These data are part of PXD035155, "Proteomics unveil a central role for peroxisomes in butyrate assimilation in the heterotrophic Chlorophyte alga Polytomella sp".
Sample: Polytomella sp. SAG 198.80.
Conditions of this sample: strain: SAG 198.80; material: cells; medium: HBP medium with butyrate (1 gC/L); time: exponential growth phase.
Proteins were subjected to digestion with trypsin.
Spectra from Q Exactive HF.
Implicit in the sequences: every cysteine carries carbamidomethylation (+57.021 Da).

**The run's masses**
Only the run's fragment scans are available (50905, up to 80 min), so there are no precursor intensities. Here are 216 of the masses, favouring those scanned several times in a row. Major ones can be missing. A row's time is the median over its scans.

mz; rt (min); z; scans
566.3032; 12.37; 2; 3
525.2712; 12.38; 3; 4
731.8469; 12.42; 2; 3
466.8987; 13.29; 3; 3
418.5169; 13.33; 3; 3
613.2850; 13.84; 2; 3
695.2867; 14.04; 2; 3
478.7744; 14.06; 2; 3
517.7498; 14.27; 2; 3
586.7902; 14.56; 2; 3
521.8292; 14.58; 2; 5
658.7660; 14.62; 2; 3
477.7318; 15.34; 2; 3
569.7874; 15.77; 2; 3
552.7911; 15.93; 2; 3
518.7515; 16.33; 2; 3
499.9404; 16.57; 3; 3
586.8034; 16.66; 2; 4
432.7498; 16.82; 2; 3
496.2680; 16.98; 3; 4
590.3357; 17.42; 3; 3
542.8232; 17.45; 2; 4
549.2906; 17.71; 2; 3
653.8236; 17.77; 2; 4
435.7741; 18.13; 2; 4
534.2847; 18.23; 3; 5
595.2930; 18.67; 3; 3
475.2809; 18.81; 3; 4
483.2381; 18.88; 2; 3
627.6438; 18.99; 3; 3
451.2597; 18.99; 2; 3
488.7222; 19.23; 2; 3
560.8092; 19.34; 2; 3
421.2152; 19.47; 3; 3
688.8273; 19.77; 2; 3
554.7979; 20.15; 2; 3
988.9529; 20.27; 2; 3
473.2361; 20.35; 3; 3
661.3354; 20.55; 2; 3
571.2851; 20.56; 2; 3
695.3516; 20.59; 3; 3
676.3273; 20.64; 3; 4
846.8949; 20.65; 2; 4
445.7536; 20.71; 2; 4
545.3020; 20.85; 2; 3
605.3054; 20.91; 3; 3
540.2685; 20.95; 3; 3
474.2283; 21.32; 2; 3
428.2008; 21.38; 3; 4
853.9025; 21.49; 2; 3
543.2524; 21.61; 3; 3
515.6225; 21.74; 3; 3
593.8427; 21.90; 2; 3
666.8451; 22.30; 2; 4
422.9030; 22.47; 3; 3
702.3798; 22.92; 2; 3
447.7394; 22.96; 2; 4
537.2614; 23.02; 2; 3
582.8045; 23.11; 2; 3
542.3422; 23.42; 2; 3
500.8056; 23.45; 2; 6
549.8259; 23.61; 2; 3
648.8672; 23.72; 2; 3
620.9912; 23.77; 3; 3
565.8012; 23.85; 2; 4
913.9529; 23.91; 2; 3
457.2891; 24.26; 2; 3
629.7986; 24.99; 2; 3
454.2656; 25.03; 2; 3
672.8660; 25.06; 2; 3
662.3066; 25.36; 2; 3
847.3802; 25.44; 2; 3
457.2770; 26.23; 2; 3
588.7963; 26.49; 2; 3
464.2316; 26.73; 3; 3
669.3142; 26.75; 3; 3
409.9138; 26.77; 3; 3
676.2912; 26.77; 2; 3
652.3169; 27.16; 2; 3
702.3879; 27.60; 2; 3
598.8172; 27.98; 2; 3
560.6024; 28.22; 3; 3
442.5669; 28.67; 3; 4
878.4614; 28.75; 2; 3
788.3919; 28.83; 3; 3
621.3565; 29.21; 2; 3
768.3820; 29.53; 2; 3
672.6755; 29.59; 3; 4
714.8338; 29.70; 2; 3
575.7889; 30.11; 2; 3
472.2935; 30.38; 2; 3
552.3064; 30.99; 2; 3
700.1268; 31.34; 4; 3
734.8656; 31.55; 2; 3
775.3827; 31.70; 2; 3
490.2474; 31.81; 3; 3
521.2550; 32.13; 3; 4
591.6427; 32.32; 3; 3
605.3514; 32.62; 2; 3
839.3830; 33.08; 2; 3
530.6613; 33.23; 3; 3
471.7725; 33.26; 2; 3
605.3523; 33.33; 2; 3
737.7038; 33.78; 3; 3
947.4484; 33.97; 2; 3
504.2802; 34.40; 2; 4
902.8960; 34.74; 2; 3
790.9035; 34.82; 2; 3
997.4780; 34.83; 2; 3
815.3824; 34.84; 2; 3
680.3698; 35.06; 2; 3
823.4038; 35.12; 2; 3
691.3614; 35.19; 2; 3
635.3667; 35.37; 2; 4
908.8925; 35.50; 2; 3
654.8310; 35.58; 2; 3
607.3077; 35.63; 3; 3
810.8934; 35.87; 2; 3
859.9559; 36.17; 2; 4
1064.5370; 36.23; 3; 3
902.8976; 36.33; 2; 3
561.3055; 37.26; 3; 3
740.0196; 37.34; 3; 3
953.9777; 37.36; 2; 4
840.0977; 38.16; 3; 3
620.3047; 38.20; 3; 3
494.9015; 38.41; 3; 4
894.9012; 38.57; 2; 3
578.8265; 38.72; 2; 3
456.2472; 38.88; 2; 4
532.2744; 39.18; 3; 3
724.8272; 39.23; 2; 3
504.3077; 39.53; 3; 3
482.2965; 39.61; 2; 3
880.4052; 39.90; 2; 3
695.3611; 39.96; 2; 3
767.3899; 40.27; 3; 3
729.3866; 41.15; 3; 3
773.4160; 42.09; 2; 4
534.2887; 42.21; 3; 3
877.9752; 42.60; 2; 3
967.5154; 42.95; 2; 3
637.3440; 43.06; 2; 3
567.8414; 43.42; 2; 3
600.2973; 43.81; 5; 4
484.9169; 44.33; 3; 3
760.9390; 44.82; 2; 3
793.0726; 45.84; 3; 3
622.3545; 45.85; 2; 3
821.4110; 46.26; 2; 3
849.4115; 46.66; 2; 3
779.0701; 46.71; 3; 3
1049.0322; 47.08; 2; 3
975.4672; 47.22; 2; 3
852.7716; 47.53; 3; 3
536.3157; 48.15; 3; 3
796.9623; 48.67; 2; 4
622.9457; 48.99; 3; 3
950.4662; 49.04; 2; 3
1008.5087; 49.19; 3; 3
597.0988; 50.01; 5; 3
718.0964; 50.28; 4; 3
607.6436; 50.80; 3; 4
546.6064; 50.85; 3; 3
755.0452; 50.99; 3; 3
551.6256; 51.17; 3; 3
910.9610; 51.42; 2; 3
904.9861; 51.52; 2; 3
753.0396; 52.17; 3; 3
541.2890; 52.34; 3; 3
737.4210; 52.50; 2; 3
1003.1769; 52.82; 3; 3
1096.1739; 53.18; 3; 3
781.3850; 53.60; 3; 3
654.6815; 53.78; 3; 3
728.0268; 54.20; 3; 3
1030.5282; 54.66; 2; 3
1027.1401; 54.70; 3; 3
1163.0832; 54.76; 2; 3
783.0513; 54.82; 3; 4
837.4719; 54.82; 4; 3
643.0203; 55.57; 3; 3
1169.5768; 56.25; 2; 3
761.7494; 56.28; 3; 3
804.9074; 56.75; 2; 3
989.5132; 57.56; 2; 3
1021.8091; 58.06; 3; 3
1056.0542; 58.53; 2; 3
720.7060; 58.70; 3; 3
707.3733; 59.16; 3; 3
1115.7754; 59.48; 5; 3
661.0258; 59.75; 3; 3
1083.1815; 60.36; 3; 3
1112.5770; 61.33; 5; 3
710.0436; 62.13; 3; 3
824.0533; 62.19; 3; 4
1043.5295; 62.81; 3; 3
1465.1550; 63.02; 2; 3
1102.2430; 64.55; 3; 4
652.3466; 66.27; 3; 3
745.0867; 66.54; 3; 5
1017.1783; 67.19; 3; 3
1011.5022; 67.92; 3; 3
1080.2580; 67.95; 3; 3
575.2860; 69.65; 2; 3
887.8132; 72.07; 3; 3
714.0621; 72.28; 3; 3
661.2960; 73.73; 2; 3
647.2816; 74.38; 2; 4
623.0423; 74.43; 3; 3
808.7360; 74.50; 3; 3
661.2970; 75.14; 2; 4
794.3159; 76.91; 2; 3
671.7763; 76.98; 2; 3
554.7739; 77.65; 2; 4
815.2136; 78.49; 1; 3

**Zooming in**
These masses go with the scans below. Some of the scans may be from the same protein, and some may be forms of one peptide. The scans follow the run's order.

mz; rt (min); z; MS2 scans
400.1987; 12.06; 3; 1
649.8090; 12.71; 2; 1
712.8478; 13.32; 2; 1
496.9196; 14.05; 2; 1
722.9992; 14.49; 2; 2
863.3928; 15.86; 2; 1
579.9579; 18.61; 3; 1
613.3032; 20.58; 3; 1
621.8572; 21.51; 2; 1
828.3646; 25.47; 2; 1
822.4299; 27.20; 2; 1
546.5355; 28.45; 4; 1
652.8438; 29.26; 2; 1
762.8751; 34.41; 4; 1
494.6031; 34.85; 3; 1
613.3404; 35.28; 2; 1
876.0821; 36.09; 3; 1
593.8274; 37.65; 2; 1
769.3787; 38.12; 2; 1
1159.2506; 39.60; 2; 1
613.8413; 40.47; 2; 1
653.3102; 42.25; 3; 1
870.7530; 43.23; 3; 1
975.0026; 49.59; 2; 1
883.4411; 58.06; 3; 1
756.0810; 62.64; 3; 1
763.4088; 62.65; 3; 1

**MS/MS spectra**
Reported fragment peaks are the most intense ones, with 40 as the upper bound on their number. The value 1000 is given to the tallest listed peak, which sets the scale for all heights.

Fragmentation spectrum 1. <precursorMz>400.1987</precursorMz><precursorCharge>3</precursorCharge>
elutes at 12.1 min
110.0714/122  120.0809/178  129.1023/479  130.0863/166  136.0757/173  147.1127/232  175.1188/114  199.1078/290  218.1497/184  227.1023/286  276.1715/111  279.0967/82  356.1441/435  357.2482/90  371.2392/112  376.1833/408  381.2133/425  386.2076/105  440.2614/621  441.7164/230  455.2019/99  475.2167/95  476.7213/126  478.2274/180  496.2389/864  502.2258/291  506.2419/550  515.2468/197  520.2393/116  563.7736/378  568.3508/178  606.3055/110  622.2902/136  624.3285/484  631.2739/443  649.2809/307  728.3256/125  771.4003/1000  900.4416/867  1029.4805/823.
Interpreted peaks:
147.1127  y1
218.1497  y2
381.2133  y3
496.2389  y4
624.3285  y5
771.4003  y6
386.2076  y6²⁺
900.4416  y7
1029.4805  y8
515.2468  y8²⁺
563.7736  y9²⁺
376.1833  y9³⁺
129.1023  y1-H2O
130.0863  y1-NH3
478.2274  y4-H2O
441.7164  y7-H2O²⁺
506.2419  y8-H2O²⁺
199.1078  PE-CO internal
227.1023  PE internal
276.1715  FK internal
279.0967  DY internal
356.1441  PEE internal
520.2393  EFKD internal
120.0809  F immonium
136.0757  Y immonium
Peptide matches:
  APEEFKDYAK via the M+1 peak - 99%
Protein: Uncharacterized protein (PPAR00522_LOCUS350, A0A7S0UMB8, Polytomella parva)

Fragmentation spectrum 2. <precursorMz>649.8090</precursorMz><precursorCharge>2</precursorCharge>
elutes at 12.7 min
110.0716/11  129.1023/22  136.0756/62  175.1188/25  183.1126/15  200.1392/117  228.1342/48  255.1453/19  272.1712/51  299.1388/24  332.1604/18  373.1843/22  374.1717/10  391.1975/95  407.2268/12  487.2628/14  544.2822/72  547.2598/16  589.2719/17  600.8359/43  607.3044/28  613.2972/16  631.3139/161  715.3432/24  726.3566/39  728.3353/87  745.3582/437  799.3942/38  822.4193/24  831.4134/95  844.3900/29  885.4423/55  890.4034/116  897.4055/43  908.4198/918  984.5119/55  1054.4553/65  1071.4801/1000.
Interpreted peaks:
175.1188  y1
272.1712  y2
487.2628  y4
544.2822  y5
631.3139  y6
745.3582  y7
373.1843  y7²⁺
908.4198  y8
1071.4801  y9
228.1342  b2
391.1975  b3
255.1453  y2-NH3
728.3353  y7-NH3
890.4034  y8-H2O
1054.4553  y9-NH3
374.1717  b3-NH3
200.1392  a2
136.0756  Y immonium
Peptide matches:
  NLYYNSGSQPR - 99%
Protein: Cytochrome b (cob, Q8LYW3, Polytomella parva)

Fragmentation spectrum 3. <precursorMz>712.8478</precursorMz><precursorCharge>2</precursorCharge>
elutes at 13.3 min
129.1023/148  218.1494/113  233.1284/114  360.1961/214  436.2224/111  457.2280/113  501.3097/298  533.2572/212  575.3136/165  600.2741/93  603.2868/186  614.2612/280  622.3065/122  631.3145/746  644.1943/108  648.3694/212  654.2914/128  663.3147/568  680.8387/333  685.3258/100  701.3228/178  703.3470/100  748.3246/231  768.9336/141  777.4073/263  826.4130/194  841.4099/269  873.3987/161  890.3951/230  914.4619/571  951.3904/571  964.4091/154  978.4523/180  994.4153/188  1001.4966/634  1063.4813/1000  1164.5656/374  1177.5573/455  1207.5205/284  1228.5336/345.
Interpreted peaks:
218.1494  y2
436.2224  y4
841.4099  y7
978.4523  y8
533.2572  y9²⁺
663.3147  y11²⁺
360.1961  b3
826.4130  b7
129.1023  y1-H2O
648.3694  y6-CH4SO
1164.5656  y10-CH4SO
631.3145  y11-CH4SO²⁺
Peptide matches:
  VPYSHELYAM[Oxidation]AK - 99%
Protein: Uncharacterized protein (PPAR00522_LOCUS350, A0A7S0UMB8, Polytomella parva)

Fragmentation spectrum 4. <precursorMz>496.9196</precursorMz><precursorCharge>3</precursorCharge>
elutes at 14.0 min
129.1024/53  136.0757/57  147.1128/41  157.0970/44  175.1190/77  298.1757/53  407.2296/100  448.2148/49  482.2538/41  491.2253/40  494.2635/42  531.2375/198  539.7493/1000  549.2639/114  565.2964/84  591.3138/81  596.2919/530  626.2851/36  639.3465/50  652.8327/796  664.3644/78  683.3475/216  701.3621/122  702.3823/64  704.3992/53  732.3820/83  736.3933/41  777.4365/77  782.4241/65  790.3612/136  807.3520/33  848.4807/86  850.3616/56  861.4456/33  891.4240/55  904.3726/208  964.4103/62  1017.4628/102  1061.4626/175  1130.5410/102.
Interpreted peaks:
175.1190  y1
491.2253  y7²⁺
539.7493  y8²⁺
596.2919  y9²⁺
652.8327  y10²⁺
701.3621  y11²⁺
298.1757  b3
850.3616  y6-NH3
964.4103  y7-NH3
1061.4626  y8-NH3
531.2375  y8-NH3²⁺
157.0970  a2
626.2851  PNREE internal
136.0757  Y immonium
Peptide matches:
  SPLIPNREEYDR - 99%
Protein: Acetyl-coenzyme A synthetase (PPAR00522_LOCUS11893, A0A6U0VSC6, Polytomella parva)

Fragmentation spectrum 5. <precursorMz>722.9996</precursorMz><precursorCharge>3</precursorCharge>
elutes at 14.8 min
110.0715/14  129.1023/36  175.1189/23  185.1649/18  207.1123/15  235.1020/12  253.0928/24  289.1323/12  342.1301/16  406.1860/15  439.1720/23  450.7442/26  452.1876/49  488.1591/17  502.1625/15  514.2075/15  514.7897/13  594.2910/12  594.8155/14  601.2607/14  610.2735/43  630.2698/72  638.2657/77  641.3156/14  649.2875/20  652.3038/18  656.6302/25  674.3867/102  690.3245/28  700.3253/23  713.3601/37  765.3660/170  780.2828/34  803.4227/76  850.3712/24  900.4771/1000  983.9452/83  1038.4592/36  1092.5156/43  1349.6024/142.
Interpreted peaks:
175.1189  y1
674.3867  y6
803.4227  y7
900.4771  y8
450.7442  y8²⁺
514.7897  y9²⁺
765.3660  y13²⁺
656.6302  y16³⁺
452.1876  b4
638.2657  b5
610.2735  a5
253.0928  HD internal
289.1323  CK internal
342.1301  PED internal
439.1720  HDW internal
502.1625  PEDC internal
110.0715  H immonium
Peptide matches:
  AQHDWPEDCKPESEAIVR - 90%
Protein: Uncharacterized protein (PPAR00522_LOCUS350, A0A7S0UMB8, Polytomella parva)

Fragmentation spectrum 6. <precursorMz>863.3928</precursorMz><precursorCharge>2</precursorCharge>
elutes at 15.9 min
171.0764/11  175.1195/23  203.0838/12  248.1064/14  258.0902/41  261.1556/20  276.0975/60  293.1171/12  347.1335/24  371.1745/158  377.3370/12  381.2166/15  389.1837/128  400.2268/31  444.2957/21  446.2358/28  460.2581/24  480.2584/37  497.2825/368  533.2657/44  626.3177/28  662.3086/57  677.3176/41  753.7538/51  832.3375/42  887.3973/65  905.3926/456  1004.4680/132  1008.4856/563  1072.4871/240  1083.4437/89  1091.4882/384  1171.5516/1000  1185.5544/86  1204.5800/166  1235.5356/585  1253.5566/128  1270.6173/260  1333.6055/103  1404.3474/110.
Interpreted peaks:
261.1556  y3
446.2358  y5
533.2657  y6
662.3086  y7
905.3926  y10
1004.4680  y11
1091.4882  y12
1204.5800  y13
1333.6055  y14
Peptide matches:
  GNGYELSVGADESGQGGK via the M+1 peak - 90%
  GN[Deamidated]GYELSVGADESGQGGK - 5%
Protein: ZN622/Rei1/Reh1 zinc finger C2H2-type domain-containing protein (PPAR00522_LOCUS10025, A0A7S0UW75, Polytomella parva)

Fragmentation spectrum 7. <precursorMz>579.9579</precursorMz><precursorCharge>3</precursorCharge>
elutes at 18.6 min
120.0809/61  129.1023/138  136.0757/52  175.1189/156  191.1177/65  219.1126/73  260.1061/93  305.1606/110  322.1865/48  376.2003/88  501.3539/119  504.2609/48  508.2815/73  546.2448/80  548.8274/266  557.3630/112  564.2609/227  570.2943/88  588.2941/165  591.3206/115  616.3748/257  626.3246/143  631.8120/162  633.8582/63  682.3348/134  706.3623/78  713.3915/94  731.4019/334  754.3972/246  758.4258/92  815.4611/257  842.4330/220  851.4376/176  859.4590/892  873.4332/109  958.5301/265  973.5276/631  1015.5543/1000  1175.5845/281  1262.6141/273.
Interpreted peaks:
175.1189  y1
501.3539  y4
616.3748  y5
731.4019  y6
859.4590  y7
958.5301  y8
1015.5543  y9
508.2815  y9²⁺
1175.5845  y10
588.2941  y10²⁺
1262.6141  y11
631.8120  y11²⁺
682.3348  y12²⁺
713.3915  y6-H2O
842.4330  y7-NH3
129.1023  a2
191.1177  AF-CO internal
219.1126  AF internal
120.0809  F immonium
Peptide matches:
  GVAFTSCGVQDDVVKR - 99%
Protein: Uncharacterized protein (PPAR00522_LOCUS18889, A0A7S0VPD8, Polytomella parva)

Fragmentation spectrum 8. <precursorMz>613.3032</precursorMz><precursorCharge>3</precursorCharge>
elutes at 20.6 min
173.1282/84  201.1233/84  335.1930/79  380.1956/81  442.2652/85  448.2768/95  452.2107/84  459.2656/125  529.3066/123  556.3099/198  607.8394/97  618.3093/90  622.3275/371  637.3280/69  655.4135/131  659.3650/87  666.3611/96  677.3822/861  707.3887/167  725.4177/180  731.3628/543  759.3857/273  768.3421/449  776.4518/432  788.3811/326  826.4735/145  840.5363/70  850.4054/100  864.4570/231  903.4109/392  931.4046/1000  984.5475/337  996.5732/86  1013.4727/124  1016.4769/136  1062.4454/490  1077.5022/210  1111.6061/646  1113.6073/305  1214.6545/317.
Interpreted peaks:
335.1930  y3
448.2768  y4
677.3822  y7
776.4518  y8
768.3421  b8
931.4046  b9
1062.4454  b10
659.3650  y7-H2O
903.4109  a9
Peptide matches:
  GVVHCTGGYMVGTALTSK - 90%
Protein: Acetyl-coenzyme A synthetase (PPAR00522_LOCUS11893, A0A6U0VSC6, Polytomella parva)

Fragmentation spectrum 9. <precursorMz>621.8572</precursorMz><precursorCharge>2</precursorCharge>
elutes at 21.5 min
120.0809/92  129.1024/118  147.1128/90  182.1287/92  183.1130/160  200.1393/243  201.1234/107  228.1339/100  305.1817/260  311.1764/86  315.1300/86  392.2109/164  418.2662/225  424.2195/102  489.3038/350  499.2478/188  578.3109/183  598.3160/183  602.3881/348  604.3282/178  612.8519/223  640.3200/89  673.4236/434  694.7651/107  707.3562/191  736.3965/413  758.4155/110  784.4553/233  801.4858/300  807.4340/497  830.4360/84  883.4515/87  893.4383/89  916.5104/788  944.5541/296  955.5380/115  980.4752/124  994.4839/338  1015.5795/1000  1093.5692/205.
Interpreted peaks:
147.1128  y1
305.1817  y3
418.2662  y4
489.3038  y5
602.3881  y6
673.4236  y7
801.4858  y8
916.5104  y9
1015.5795  y10
228.1339  b2
129.1024  y1-H2O
201.1234  y2-NH3
784.4553  y8-NH3
424.2195  b4-H2O
736.3965  b7-H2O
807.4340  b8-H2O
200.1393  a2
612.8519  p-H2O²⁺
315.1300  DQA internal
Peptide matches:
  QVVDQALAISAK - 99%
Protein: Acetyl-coenzyme A synthetase (PPAR00522_LOCUS11893, A0A6U0VSC6, Polytomella parva)
Further peaks fit a co-eluting peptide: KLGANHFVTWESVTSGK (3+, m/z 620.99): y4 392.2109, y6 578.3109, y7 707.3562, y8 893.4383, y9 994.4839

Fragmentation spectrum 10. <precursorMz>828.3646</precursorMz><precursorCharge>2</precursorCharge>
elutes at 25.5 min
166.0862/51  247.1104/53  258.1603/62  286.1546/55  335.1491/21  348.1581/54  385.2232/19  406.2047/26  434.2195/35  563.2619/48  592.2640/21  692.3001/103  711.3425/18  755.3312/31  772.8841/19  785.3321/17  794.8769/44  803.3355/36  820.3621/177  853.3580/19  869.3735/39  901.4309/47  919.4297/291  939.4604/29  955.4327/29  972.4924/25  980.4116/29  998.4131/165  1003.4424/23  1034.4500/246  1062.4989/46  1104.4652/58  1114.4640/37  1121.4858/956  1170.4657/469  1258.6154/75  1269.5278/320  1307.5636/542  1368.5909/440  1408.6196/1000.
Interpreted peaks:
335.1491  y2
434.2195  y3
563.2619  y4
692.3001  y5
820.3621  y6
919.4297  y7
1034.4500  y8
1121.4858  y9
1307.5636  y10
1408.6196  y11
247.1104  b2
348.1581  b3
803.3355  y6-NH3
1104.4652  y9-NH3
Peptide matches:
  VM[Oxidation]TWSDVQEEVCR via the M+1 peak - 99%
Protein: Acetyl-coenzyme A synthetase (PPAR00522_LOCUS11893, A0A6U0VSC6, Polytomella parva)

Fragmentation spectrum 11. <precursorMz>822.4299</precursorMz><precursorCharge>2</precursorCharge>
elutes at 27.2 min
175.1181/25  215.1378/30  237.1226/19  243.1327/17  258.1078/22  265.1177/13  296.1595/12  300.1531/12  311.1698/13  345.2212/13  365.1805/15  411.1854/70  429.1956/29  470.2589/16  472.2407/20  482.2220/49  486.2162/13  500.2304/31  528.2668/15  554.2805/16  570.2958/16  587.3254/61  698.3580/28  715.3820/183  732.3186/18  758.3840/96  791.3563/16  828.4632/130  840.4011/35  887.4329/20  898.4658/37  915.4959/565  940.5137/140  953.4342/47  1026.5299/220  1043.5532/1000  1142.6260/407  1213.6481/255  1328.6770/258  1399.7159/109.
Interpreted peaks: no ion series assigned
Peptide matches: no confident match

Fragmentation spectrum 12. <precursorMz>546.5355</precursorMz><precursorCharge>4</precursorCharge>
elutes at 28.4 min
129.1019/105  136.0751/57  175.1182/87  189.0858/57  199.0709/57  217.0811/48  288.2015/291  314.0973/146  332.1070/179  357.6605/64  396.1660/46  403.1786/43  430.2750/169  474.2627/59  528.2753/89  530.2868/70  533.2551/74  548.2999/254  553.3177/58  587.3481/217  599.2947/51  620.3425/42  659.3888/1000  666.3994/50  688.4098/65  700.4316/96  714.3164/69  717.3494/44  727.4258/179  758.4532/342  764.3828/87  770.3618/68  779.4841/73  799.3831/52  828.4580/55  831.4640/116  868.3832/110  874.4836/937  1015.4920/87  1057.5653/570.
Interpreted peaks:
175.1182  y1
288.2015  y2
474.2627  y4
587.3481  y5
700.4316  y6
831.4640  y7
1057.5653  y9
599.2947  b5
714.3164  b6
357.6605  b6²⁺
Peptide matches:
  GKEFHDLGGGKPEMIIADIR - 90%
Protein: Uncharacterized protein (PPAR00522_LOCUS18889, A0A7S0VPD8, Polytomella parva)

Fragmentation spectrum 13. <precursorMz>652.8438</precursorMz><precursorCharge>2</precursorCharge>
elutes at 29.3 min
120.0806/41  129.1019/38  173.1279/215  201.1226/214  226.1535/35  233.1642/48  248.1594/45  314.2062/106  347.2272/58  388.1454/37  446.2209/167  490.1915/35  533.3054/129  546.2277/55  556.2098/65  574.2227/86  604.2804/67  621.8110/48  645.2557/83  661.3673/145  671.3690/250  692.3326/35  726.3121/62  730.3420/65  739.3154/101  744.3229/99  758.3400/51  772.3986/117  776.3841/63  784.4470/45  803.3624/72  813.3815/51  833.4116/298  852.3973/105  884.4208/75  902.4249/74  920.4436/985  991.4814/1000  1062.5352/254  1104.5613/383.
Interpreted peaks:
248.1594  y2
347.2272  y3
533.3054  y4
661.3673  y5
776.3841  y6
833.4116  y7
920.4436  y8
991.4814  y9
1104.5613  y10
201.1226  b2
314.2062  b3
129.1019  y1-H2O
902.4249  y8-H2O
173.1279  a2
388.1454  SGDQ internal
Peptide matches:
  SLLASGDQWVTK - 99%
Protein: Acetyl-coenzyme A synthetase (PPAR00522_LOCUS11893, A0A6U0VSC6, Polytomella parva)

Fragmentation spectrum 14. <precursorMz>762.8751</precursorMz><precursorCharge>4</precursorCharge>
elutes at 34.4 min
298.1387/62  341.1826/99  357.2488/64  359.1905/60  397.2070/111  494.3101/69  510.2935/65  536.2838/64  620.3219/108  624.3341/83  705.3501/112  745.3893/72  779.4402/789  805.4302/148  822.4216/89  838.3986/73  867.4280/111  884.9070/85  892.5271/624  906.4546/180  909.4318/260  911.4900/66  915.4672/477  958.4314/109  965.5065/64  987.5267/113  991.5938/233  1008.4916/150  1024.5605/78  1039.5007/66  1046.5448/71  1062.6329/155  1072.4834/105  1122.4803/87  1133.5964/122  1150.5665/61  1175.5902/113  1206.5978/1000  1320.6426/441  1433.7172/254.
Interpreted peaks:
357.2488  y3
494.3101  y4
779.4402  y7
892.5271  y8
991.5938  y9
1062.6329  y10
1039.5007  y19²⁺
958.4314  b18²⁺
1320.6426  b13-H2O
884.9070  b17-H2O²⁺
Peptide matches:
  IGTAEVESALTEHNSCSEAAVIGIDHPIK - 90%
Protein: Acetyl-coenzyme A synthetase (PPAR00522_LOCUS11893, A0A6U0VSC6, Polytomella parva)

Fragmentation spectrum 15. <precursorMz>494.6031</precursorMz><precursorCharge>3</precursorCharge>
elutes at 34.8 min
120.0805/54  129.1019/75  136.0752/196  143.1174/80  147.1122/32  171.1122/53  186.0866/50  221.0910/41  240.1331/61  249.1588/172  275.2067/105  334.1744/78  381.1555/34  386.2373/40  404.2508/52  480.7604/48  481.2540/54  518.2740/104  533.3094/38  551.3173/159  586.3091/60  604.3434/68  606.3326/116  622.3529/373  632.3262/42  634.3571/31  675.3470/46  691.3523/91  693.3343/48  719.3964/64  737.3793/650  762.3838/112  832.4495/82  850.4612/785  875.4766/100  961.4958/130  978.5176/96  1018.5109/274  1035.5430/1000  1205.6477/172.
Interpreted peaks:
147.1122  y1
691.3523  y6
1035.5430  b9
518.2740  b9²⁺
129.1019  y1-H2O
1018.5109  b9-NH3
120.0805  F immonium
Peptide matches:
  VVFTTSRM[Oxidation]PRGSK - 25%
Protein: Acetyl-coenzyme A synthetase (PPAR00522_LOCUS11893, A0A6U0VSC6, Polytomella parva), if the peptide is right

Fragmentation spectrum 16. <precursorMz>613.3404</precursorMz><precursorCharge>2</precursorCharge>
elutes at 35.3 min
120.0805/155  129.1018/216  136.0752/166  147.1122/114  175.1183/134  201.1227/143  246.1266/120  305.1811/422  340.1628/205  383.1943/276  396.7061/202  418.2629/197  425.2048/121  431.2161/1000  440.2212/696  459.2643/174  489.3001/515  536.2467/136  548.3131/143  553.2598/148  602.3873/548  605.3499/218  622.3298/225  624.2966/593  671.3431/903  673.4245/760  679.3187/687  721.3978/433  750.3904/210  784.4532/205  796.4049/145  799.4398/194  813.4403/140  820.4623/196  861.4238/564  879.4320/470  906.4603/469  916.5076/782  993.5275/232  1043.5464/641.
Against scan 9, this peptide measures about 17.03 Da lighter. Shared peaks include that scan's y1, y3, y4, y5, y6, y7 and y9.
Interpreted peaks:
147.1122  y1
305.1811  y3
418.2629  y4
489.3001  y5
602.3873  y6
673.4245  y7
916.5076  y9
425.2048  b4
553.2598  b5
624.2966  b6
129.1018  y1-H2O
201.1227  y2-NH3
784.4532  y8-NH3
Peptide matches:
  [Gln->pyro-Glu]-QVVDQALAISAK - 99%
Protein: Acetyl-coenzyme A synthetase (PPAR00522_LOCUS11893, A0A6U0VSC6, Polytomella parva)

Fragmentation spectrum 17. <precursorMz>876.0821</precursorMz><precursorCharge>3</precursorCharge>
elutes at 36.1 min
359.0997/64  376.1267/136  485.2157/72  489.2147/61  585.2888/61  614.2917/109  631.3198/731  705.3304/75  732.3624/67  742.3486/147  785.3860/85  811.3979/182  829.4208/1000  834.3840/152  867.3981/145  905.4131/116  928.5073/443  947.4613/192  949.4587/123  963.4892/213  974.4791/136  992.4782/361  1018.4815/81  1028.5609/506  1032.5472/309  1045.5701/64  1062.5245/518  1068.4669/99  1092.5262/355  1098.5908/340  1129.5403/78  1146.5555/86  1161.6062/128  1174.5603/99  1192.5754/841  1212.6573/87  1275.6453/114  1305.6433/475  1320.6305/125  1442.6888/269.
Interpreted peaks:
631.3198  y5
732.3624  y6
829.4208  y7
992.4782  y8
1192.5754  y10
1305.6433  y11
1442.6888  y12
867.3981  y14²⁺
376.1267  b3
489.2147  b4
614.2917  y5-NH3
811.3979  y7-H2O
974.4791  y8-H2O
1174.5603  y10-H2O
359.0997  b3-NH3
485.2157  PCNL internal
Peptide matches:
  NNM[Oxidation]LQLYYQHIEAYPTPCNLK - 90%
Protein: Cytochrome b (cob, Q8LYW3, Polytomella parva)

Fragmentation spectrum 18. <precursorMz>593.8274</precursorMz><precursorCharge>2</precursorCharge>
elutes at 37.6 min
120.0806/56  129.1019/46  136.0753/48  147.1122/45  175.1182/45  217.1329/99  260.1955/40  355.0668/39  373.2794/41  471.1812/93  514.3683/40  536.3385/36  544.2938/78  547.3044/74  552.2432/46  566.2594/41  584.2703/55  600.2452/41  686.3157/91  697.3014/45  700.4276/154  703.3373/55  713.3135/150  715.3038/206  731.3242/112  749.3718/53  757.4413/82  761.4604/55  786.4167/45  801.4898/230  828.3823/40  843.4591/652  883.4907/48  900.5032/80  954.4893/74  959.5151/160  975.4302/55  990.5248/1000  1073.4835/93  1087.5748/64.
Interpreted peaks:
147.1122  y1
260.1955  y2
373.2794  y3
536.3385  y4
843.4591  y7
990.5248  y8
1087.5748  y9
544.2938  y9²⁺
129.1019  y1-H2O
552.2432  PFGSY internal
715.3038  PFGSYY internal
120.0806  F immonium
136.0753  Y immonium
Peptide matches:
  VPFGSYYIIK - 99%
Protein: Cytochrome b (cob, Q8LYW3, Polytomella parva)

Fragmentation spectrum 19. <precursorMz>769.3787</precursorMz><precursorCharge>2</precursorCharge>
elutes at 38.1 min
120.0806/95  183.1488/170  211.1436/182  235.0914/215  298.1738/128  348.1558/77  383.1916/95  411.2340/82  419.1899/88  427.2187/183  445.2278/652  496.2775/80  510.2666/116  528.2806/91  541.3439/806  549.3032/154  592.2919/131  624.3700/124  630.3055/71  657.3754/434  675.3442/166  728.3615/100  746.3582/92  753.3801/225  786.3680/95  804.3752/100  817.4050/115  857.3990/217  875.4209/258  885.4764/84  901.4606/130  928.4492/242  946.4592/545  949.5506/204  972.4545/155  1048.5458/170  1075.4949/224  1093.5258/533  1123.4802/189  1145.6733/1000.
Interpreted peaks:
235.0914  y2
445.2278  y4
592.2919  y5
528.2806  b5
675.3442  b6
875.4209  b8
946.4592  b9
1093.5258  b10
427.2187  y4-H2O
510.2666  b5-H2O
786.3680  b7-H2O
928.4492  b9-H2O
183.1488  PL-CO internal
211.1436  PL internal
298.1738  PLS internal
348.1558  AFE internal
419.1899  AAFE internal
120.0806  F immonium
Peptide matches:
  EKQAAFEAAFPLSE - 99%
Protein: Uncharacterized protein (PPAR00522_LOCUS350, A0A7S0UMB8, Polytomella parva)

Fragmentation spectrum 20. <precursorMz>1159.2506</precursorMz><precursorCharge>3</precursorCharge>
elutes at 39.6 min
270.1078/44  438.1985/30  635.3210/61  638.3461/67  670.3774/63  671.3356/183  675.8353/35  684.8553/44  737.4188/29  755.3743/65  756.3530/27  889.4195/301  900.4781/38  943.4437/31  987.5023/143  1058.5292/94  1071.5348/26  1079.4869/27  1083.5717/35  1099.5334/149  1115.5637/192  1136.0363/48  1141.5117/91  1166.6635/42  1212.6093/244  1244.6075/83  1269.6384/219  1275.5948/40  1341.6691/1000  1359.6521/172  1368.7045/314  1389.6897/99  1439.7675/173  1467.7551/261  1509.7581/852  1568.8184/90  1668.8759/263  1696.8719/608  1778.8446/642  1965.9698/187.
Interpreted peaks:
638.3461  y6
737.4188  y7
900.4781  y8
987.5023  y9
1115.5637  y11
1244.6075  y12
1341.6691  y13
671.3356  y13²⁺
1509.7581  y15
755.3743  y15²⁺
1778.8446  y18
1099.5334  b10
1212.6093  b11
1269.6384  b12
635.3210  b12²⁺
1368.7045  b13
684.8553  b13²⁺
1467.7551  b14
1568.8184  b15
1696.8719  b16
1965.9698  b19
1058.5292  b21-H2O²⁺
1071.5348  a10
1439.7675  a14
1668.8759  a16
270.1078  PGD internal
438.1985  PGDPA internal
Peptide matches:
  SDESLNSRPIIGVVTQPGDPAPEGASYVAASYVK via the M+1 peak - 90%
Protein: folate gamma-glutamyl hydrolase (PPAR00522_LOCUS8026, A0A7S0UXU9, Polytomella parva)

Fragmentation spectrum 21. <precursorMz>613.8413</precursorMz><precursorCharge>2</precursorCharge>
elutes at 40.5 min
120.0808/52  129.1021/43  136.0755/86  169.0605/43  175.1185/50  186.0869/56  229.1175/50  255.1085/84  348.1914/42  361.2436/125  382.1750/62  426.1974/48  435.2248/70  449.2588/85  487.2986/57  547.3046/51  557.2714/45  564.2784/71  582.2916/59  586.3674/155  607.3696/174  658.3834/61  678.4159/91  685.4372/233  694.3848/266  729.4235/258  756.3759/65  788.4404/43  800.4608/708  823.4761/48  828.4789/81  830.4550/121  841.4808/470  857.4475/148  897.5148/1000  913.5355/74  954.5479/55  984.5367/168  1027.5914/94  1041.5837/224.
Interpreted peaks:
361.2436  y3
607.3696  y5
678.4159  y6
841.4808  y7
954.5479  y8
1041.5837  y9
186.0869  b2
129.1021  y1-H2O
823.4761  y7-H2O
169.0605  b2-NH3
255.1085  b3-H2O
348.1914  IYA internal
382.1750  YAF internal
435.2248  SIYA internal
120.0808  F immonium
136.0755  Y immonium
Peptide matches:
  GQSIYAFVTLK - 99%
Protein: Acetyl-coenzyme A synthetase (PPAR00522_LOCUS11893, A0A6U0VSC6, Polytomella parva)

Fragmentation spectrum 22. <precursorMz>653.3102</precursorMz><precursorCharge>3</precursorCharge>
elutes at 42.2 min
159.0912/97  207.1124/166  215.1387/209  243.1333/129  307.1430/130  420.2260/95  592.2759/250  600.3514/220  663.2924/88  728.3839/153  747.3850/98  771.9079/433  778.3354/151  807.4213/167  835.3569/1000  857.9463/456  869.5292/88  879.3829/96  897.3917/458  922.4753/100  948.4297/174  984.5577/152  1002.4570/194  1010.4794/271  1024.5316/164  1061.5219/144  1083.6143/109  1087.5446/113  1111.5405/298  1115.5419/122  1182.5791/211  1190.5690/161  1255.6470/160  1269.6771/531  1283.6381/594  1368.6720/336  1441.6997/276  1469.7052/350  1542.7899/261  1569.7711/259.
Interpreted peaks:
307.1430  y2
420.2260  y3
592.2759  y5
778.3354  y7
835.3569  y8
948.4297  y9
1061.5219  y10
1190.5690  y11
897.3917  b7
1010.4794  b8
879.3829  b7-H2O
207.1124  a2
Peptide matches:
  SFEEFKELIGGEGDLCK - 99%
Protein: Uncharacterized protein (PPAR00522_LOCUS18889, A0A7S0VPD8, Polytomella parva)
Further peaks fit a co-eluting peptide: LETASGEWVDRIPAWVK (3+, m/z 653.01): b2 243.1333, y5 600.3514, y7 869.5292, y8 984.5577, y13 1542.7899

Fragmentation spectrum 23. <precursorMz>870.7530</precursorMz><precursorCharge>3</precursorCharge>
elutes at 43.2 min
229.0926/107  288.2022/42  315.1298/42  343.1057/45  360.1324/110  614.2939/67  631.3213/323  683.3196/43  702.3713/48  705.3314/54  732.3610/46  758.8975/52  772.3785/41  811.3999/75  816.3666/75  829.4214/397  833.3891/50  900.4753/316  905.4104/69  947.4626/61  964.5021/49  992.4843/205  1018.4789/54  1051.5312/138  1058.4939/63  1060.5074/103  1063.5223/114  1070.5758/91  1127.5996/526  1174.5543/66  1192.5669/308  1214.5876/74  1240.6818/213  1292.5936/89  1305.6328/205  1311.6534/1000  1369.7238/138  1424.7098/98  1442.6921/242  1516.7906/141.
Relative to scan 17, the neutral mass is about 15.99 Da lighter. Recurring here: scan 17's y5, y7, y8 and y10. Moved by the same mass: that scan's b3 to 360.1324.
Interpreted peaks:
631.3213  y5
829.4214  y7
992.4843  y8
1063.5223  y9
1192.5669  y10
229.0926  b2
360.1324  b3
614.2939  y5-NH3
1174.5543  y10-H2O
1060.5074  y17-H2O²⁺
343.1057  b3-NH3
683.3196  PTPCNL internal
Peptide matches:
  NNMLQLYYQHIEAYPTPCNLK - 99%
Protein: Cytochrome b (cob, Q8LYW3, Polytomella parva)

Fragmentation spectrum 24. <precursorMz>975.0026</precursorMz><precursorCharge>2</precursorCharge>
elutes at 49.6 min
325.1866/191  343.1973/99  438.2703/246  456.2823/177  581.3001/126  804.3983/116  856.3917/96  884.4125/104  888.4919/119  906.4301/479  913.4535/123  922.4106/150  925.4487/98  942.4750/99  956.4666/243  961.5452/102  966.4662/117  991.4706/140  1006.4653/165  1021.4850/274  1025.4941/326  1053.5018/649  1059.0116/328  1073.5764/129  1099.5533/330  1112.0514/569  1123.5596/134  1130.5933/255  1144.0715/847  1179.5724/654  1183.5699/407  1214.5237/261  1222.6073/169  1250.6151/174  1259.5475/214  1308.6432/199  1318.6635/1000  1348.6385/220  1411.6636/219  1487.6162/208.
Interpreted peaks: no ion series assigned
Peptide matches: not identified

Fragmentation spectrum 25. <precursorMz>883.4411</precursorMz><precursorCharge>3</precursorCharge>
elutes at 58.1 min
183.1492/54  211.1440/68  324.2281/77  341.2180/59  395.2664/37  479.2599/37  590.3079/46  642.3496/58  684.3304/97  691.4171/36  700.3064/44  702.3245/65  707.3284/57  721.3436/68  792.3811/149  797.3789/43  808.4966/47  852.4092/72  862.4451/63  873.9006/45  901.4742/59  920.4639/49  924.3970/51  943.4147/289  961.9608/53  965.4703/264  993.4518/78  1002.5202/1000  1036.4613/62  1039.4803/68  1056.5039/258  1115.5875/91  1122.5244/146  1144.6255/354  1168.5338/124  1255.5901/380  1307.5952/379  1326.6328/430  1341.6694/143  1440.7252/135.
Interpreted peaks:
590.3079  y5
721.3436  y6
792.3811  y7
1002.5202  y9
1115.5875  y10
1341.6694  y12
965.4703  b9
1307.5952  b12
901.4742  b9-CH4SO
920.4639  b17-NH3²⁺
324.2281  LPI internal
Peptide matches:
  KGDAVAM[Oxidation]YLPMNPELPIAMLACAR - 90%
Protein: Acetyl-coenzyme A synthetase (PPAR00522_LOCUS11893, A0A6U0VSC6, Polytomella parva)

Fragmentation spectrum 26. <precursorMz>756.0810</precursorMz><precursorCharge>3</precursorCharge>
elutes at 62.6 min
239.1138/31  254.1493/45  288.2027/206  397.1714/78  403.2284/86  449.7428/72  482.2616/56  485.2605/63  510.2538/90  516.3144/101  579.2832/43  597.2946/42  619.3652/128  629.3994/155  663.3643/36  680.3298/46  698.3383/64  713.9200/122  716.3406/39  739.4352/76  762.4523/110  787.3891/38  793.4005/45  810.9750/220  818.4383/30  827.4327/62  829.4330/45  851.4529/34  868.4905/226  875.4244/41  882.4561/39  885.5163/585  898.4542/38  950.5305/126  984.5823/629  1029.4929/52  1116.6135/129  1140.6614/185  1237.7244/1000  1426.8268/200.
Interpreted peaks:
288.2027  y2
403.2284  y3
516.3144  y4
629.3994  y5
885.5163  y7
984.5823  y8
1140.6614  y10
1237.7244  y11
619.3652  y11²⁺
716.3406  b7
829.4330  b8
1029.4929  b10
739.4352  y6-H2O
868.4905  y7-NH3
397.1714  b4-H2O
510.2538  b5-H2O
597.2946  b6-H2O
698.3383  b7-H2O
882.4561  b9-H2O
254.1493  PGV internal
Peptide matches:
  ELGDISTLAEPGVVQQLIDLR - 99%
Protein: Acetyl-coenzyme A synthetase (PPAR00522_LOCUS11893, A0A6U0VSC6, Polytomella parva)

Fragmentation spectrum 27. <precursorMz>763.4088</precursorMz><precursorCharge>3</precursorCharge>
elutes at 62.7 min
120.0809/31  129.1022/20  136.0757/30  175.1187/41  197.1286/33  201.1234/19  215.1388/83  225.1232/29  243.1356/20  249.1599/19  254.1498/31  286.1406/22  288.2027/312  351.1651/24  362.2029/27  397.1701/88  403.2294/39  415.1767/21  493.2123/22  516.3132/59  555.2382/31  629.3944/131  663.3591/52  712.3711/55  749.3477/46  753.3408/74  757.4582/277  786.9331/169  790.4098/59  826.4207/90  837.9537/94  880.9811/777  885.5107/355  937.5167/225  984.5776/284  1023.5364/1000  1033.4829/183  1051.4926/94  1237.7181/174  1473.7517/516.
Compared with scan 26, the neutral mass is about 21.98 Da heavier. Shared peaks include scan 26's y2, y3, y4, y5, y7, y8 and y11. Shifted by that mass: scan 26's b10 to 1051.4926.
Interpreted peaks:
175.1187  y1
288.2027  y2
403.2294  y3
516.3132  y4
629.3944  y5
757.4582  y6
885.5107  y7
984.5776  y8
1237.7181  y11
786.9331  y14²⁺
880.9811  y16²⁺
937.5167  y17²⁺
1023.5364  y19²⁺
243.1356  b2
415.1767  b4
1051.4926  b10
225.1232  b2-H2O
397.1701  b4-H2O
1033.4829  b10-H2O
215.1388  a2
201.1234  IS internal
254.1498  PGV internal
286.1406  LGD internal
Peptide matches:
  ELGDISTLAEPGVVQQLIDLR with a sodium ion in place of a proton (+21.982 Da) (unlocalised) - 90%
Protein: Acetyl-coenzyme A synthetase (PPAR00522_LOCUS11893, A0A6U0VSC6, Polytomella parva)

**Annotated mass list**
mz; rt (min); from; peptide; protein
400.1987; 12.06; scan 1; APEEFKDYAK via the M+1 peak; Uncharacterized protein (A0A7S0UMB8)
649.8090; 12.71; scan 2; NLYYNSGSQPR; cob
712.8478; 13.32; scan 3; VPYSHELYAM[Oxidation]AK; Uncharacterized protein (A0A7S0UMB8)
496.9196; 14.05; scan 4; SPLIPNREEYDR; Acetyl-coenzyme A synthetase (A0A6U0VSC6)
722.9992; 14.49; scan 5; AQHDWPEDCKPESEAIVR; Uncharacterized protein (A0A7S0UMB8)
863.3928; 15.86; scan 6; GNGYELSVGADESGQGGK via the M+1 peak; ZN622/Rei1/Reh1 zinc finger C2H2-type domain-containing protein (A0A7S0UW75)
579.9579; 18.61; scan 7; GVAFTSCGVQDDVVKR; Uncharacterized protein (A0A7S0VPD8)
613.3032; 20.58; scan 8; GVVHCTGGYMVGTALTSK; Acetyl-coenzyme A synthetase (A0A6U0VSC6)
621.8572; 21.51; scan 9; QVVDQALAISAK; Acetyl-coenzyme A synthetase (A0A6U0VSC6)
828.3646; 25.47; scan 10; VM[Oxidation]TWSDVQEEVCR via the M+1 peak; Acetyl-coenzyme A synthetase (A0A6U0VSC6)
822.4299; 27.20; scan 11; unknown; -
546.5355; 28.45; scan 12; GKEFHDLGGGKPEMIIADIR; Uncharacterized protein (A0A7S0VPD8)
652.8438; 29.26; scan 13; SLLASGDQWVTK; Acetyl-coenzyme A synthetase (A0A6U0VSC6)
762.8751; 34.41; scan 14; IGTAEVESALTEHNSCSEAAVIGIDHPIK; Acetyl-coenzyme A synthetase (A0A6U0VSC6)
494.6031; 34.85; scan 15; VVFTTSRM[Oxidation]PRGSK (only a guess); Acetyl-coenzyme A synthetase (A0A6U0VSC6), if the peptide is right
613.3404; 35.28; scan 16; [Gln->pyro-Glu]-QVVDQALAISAK; Acetyl-coenzyme A synthetase (A0A6U0VSC6)
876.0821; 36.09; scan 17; NNM[Oxidation]LQLYYQHIEAYPTPCNLK; cob
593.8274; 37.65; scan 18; VPFGSYYIIK; cob
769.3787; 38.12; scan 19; EKQAAFEAAFPLSE; Uncharacterized protein (A0A7S0UMB8)
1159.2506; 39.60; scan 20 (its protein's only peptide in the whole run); SDESLNSRPIIGVVTQPGDPAPEGASYVAASYVK via the M+1 peak; folate gamma-glutamyl hydrolase (A0A7S0UXU9) (rests on one peptide)
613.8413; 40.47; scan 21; GQSIYAFVTLK; Acetyl-coenzyme A synthetase (A0A6U0VSC6)
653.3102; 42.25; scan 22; SFEEFKELIGGEGDLCK; Uncharacterized protein (A0A7S0VPD8)
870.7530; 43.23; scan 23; NNMLQLYYQHIEAYPTPCNLK; cob
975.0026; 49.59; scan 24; unknown; -
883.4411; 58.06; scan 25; KGDAVAM[Oxidation]YLPMNPELPIAMLACAR; Acetyl-coenzyme A synthetase (A0A6U0VSC6)
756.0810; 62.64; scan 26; ELGDISTLAEPGVVQQLIDLR; Acetyl-coenzyme A synthetase (A0A6U0VSC6)
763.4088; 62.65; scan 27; ELGDISTLAEPGVVQQLIDLR + a sodium ion in place of a proton (+21.982 Da) (site open); Acetyl-coenzyme A synthetase (A0A6U0VSC6)

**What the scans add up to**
- Scans 1, 3, 5 and 19: 4 peptides of Uncharacterized protein (PPAR00522_LOCUS350, A0A7S0UMB8, Polytomella parva). These scans cover residues 5-16, 34-51, 64-73 and 87-100 of its 100 residues.
- Scans 2, 17, 18 and 23: 3 peptides of Cytochrome b (cob, Q8LYW3, Polytomella parva). These scans cover residues 7-27, 100-110 and 218-227 of its 370 residues.
- Scans 4, 8, 9, 10, 13, 14, 16, 21, 25, 26 and 27: 9 peptides of Acetyl-coenzyme A synthetase (PPAR00522_LOCUS11893, A0A6U0VSC6, Polytomella parva). These scans cover residues 26-37, 122-134, 146-169, 215-226, 293-310, 383-394, 549-588 and 647-667 of its 669 residues. Scan 15 may belong here too.
- Scans 7, 12 and 22: 3 peptides of Uncharacterized protein (PPAR00522_LOCUS18889, A0A7S0VPD8, Polytomella parva). These scans cover residues 246-265, 383-399 and 613-628 of its 732 residues.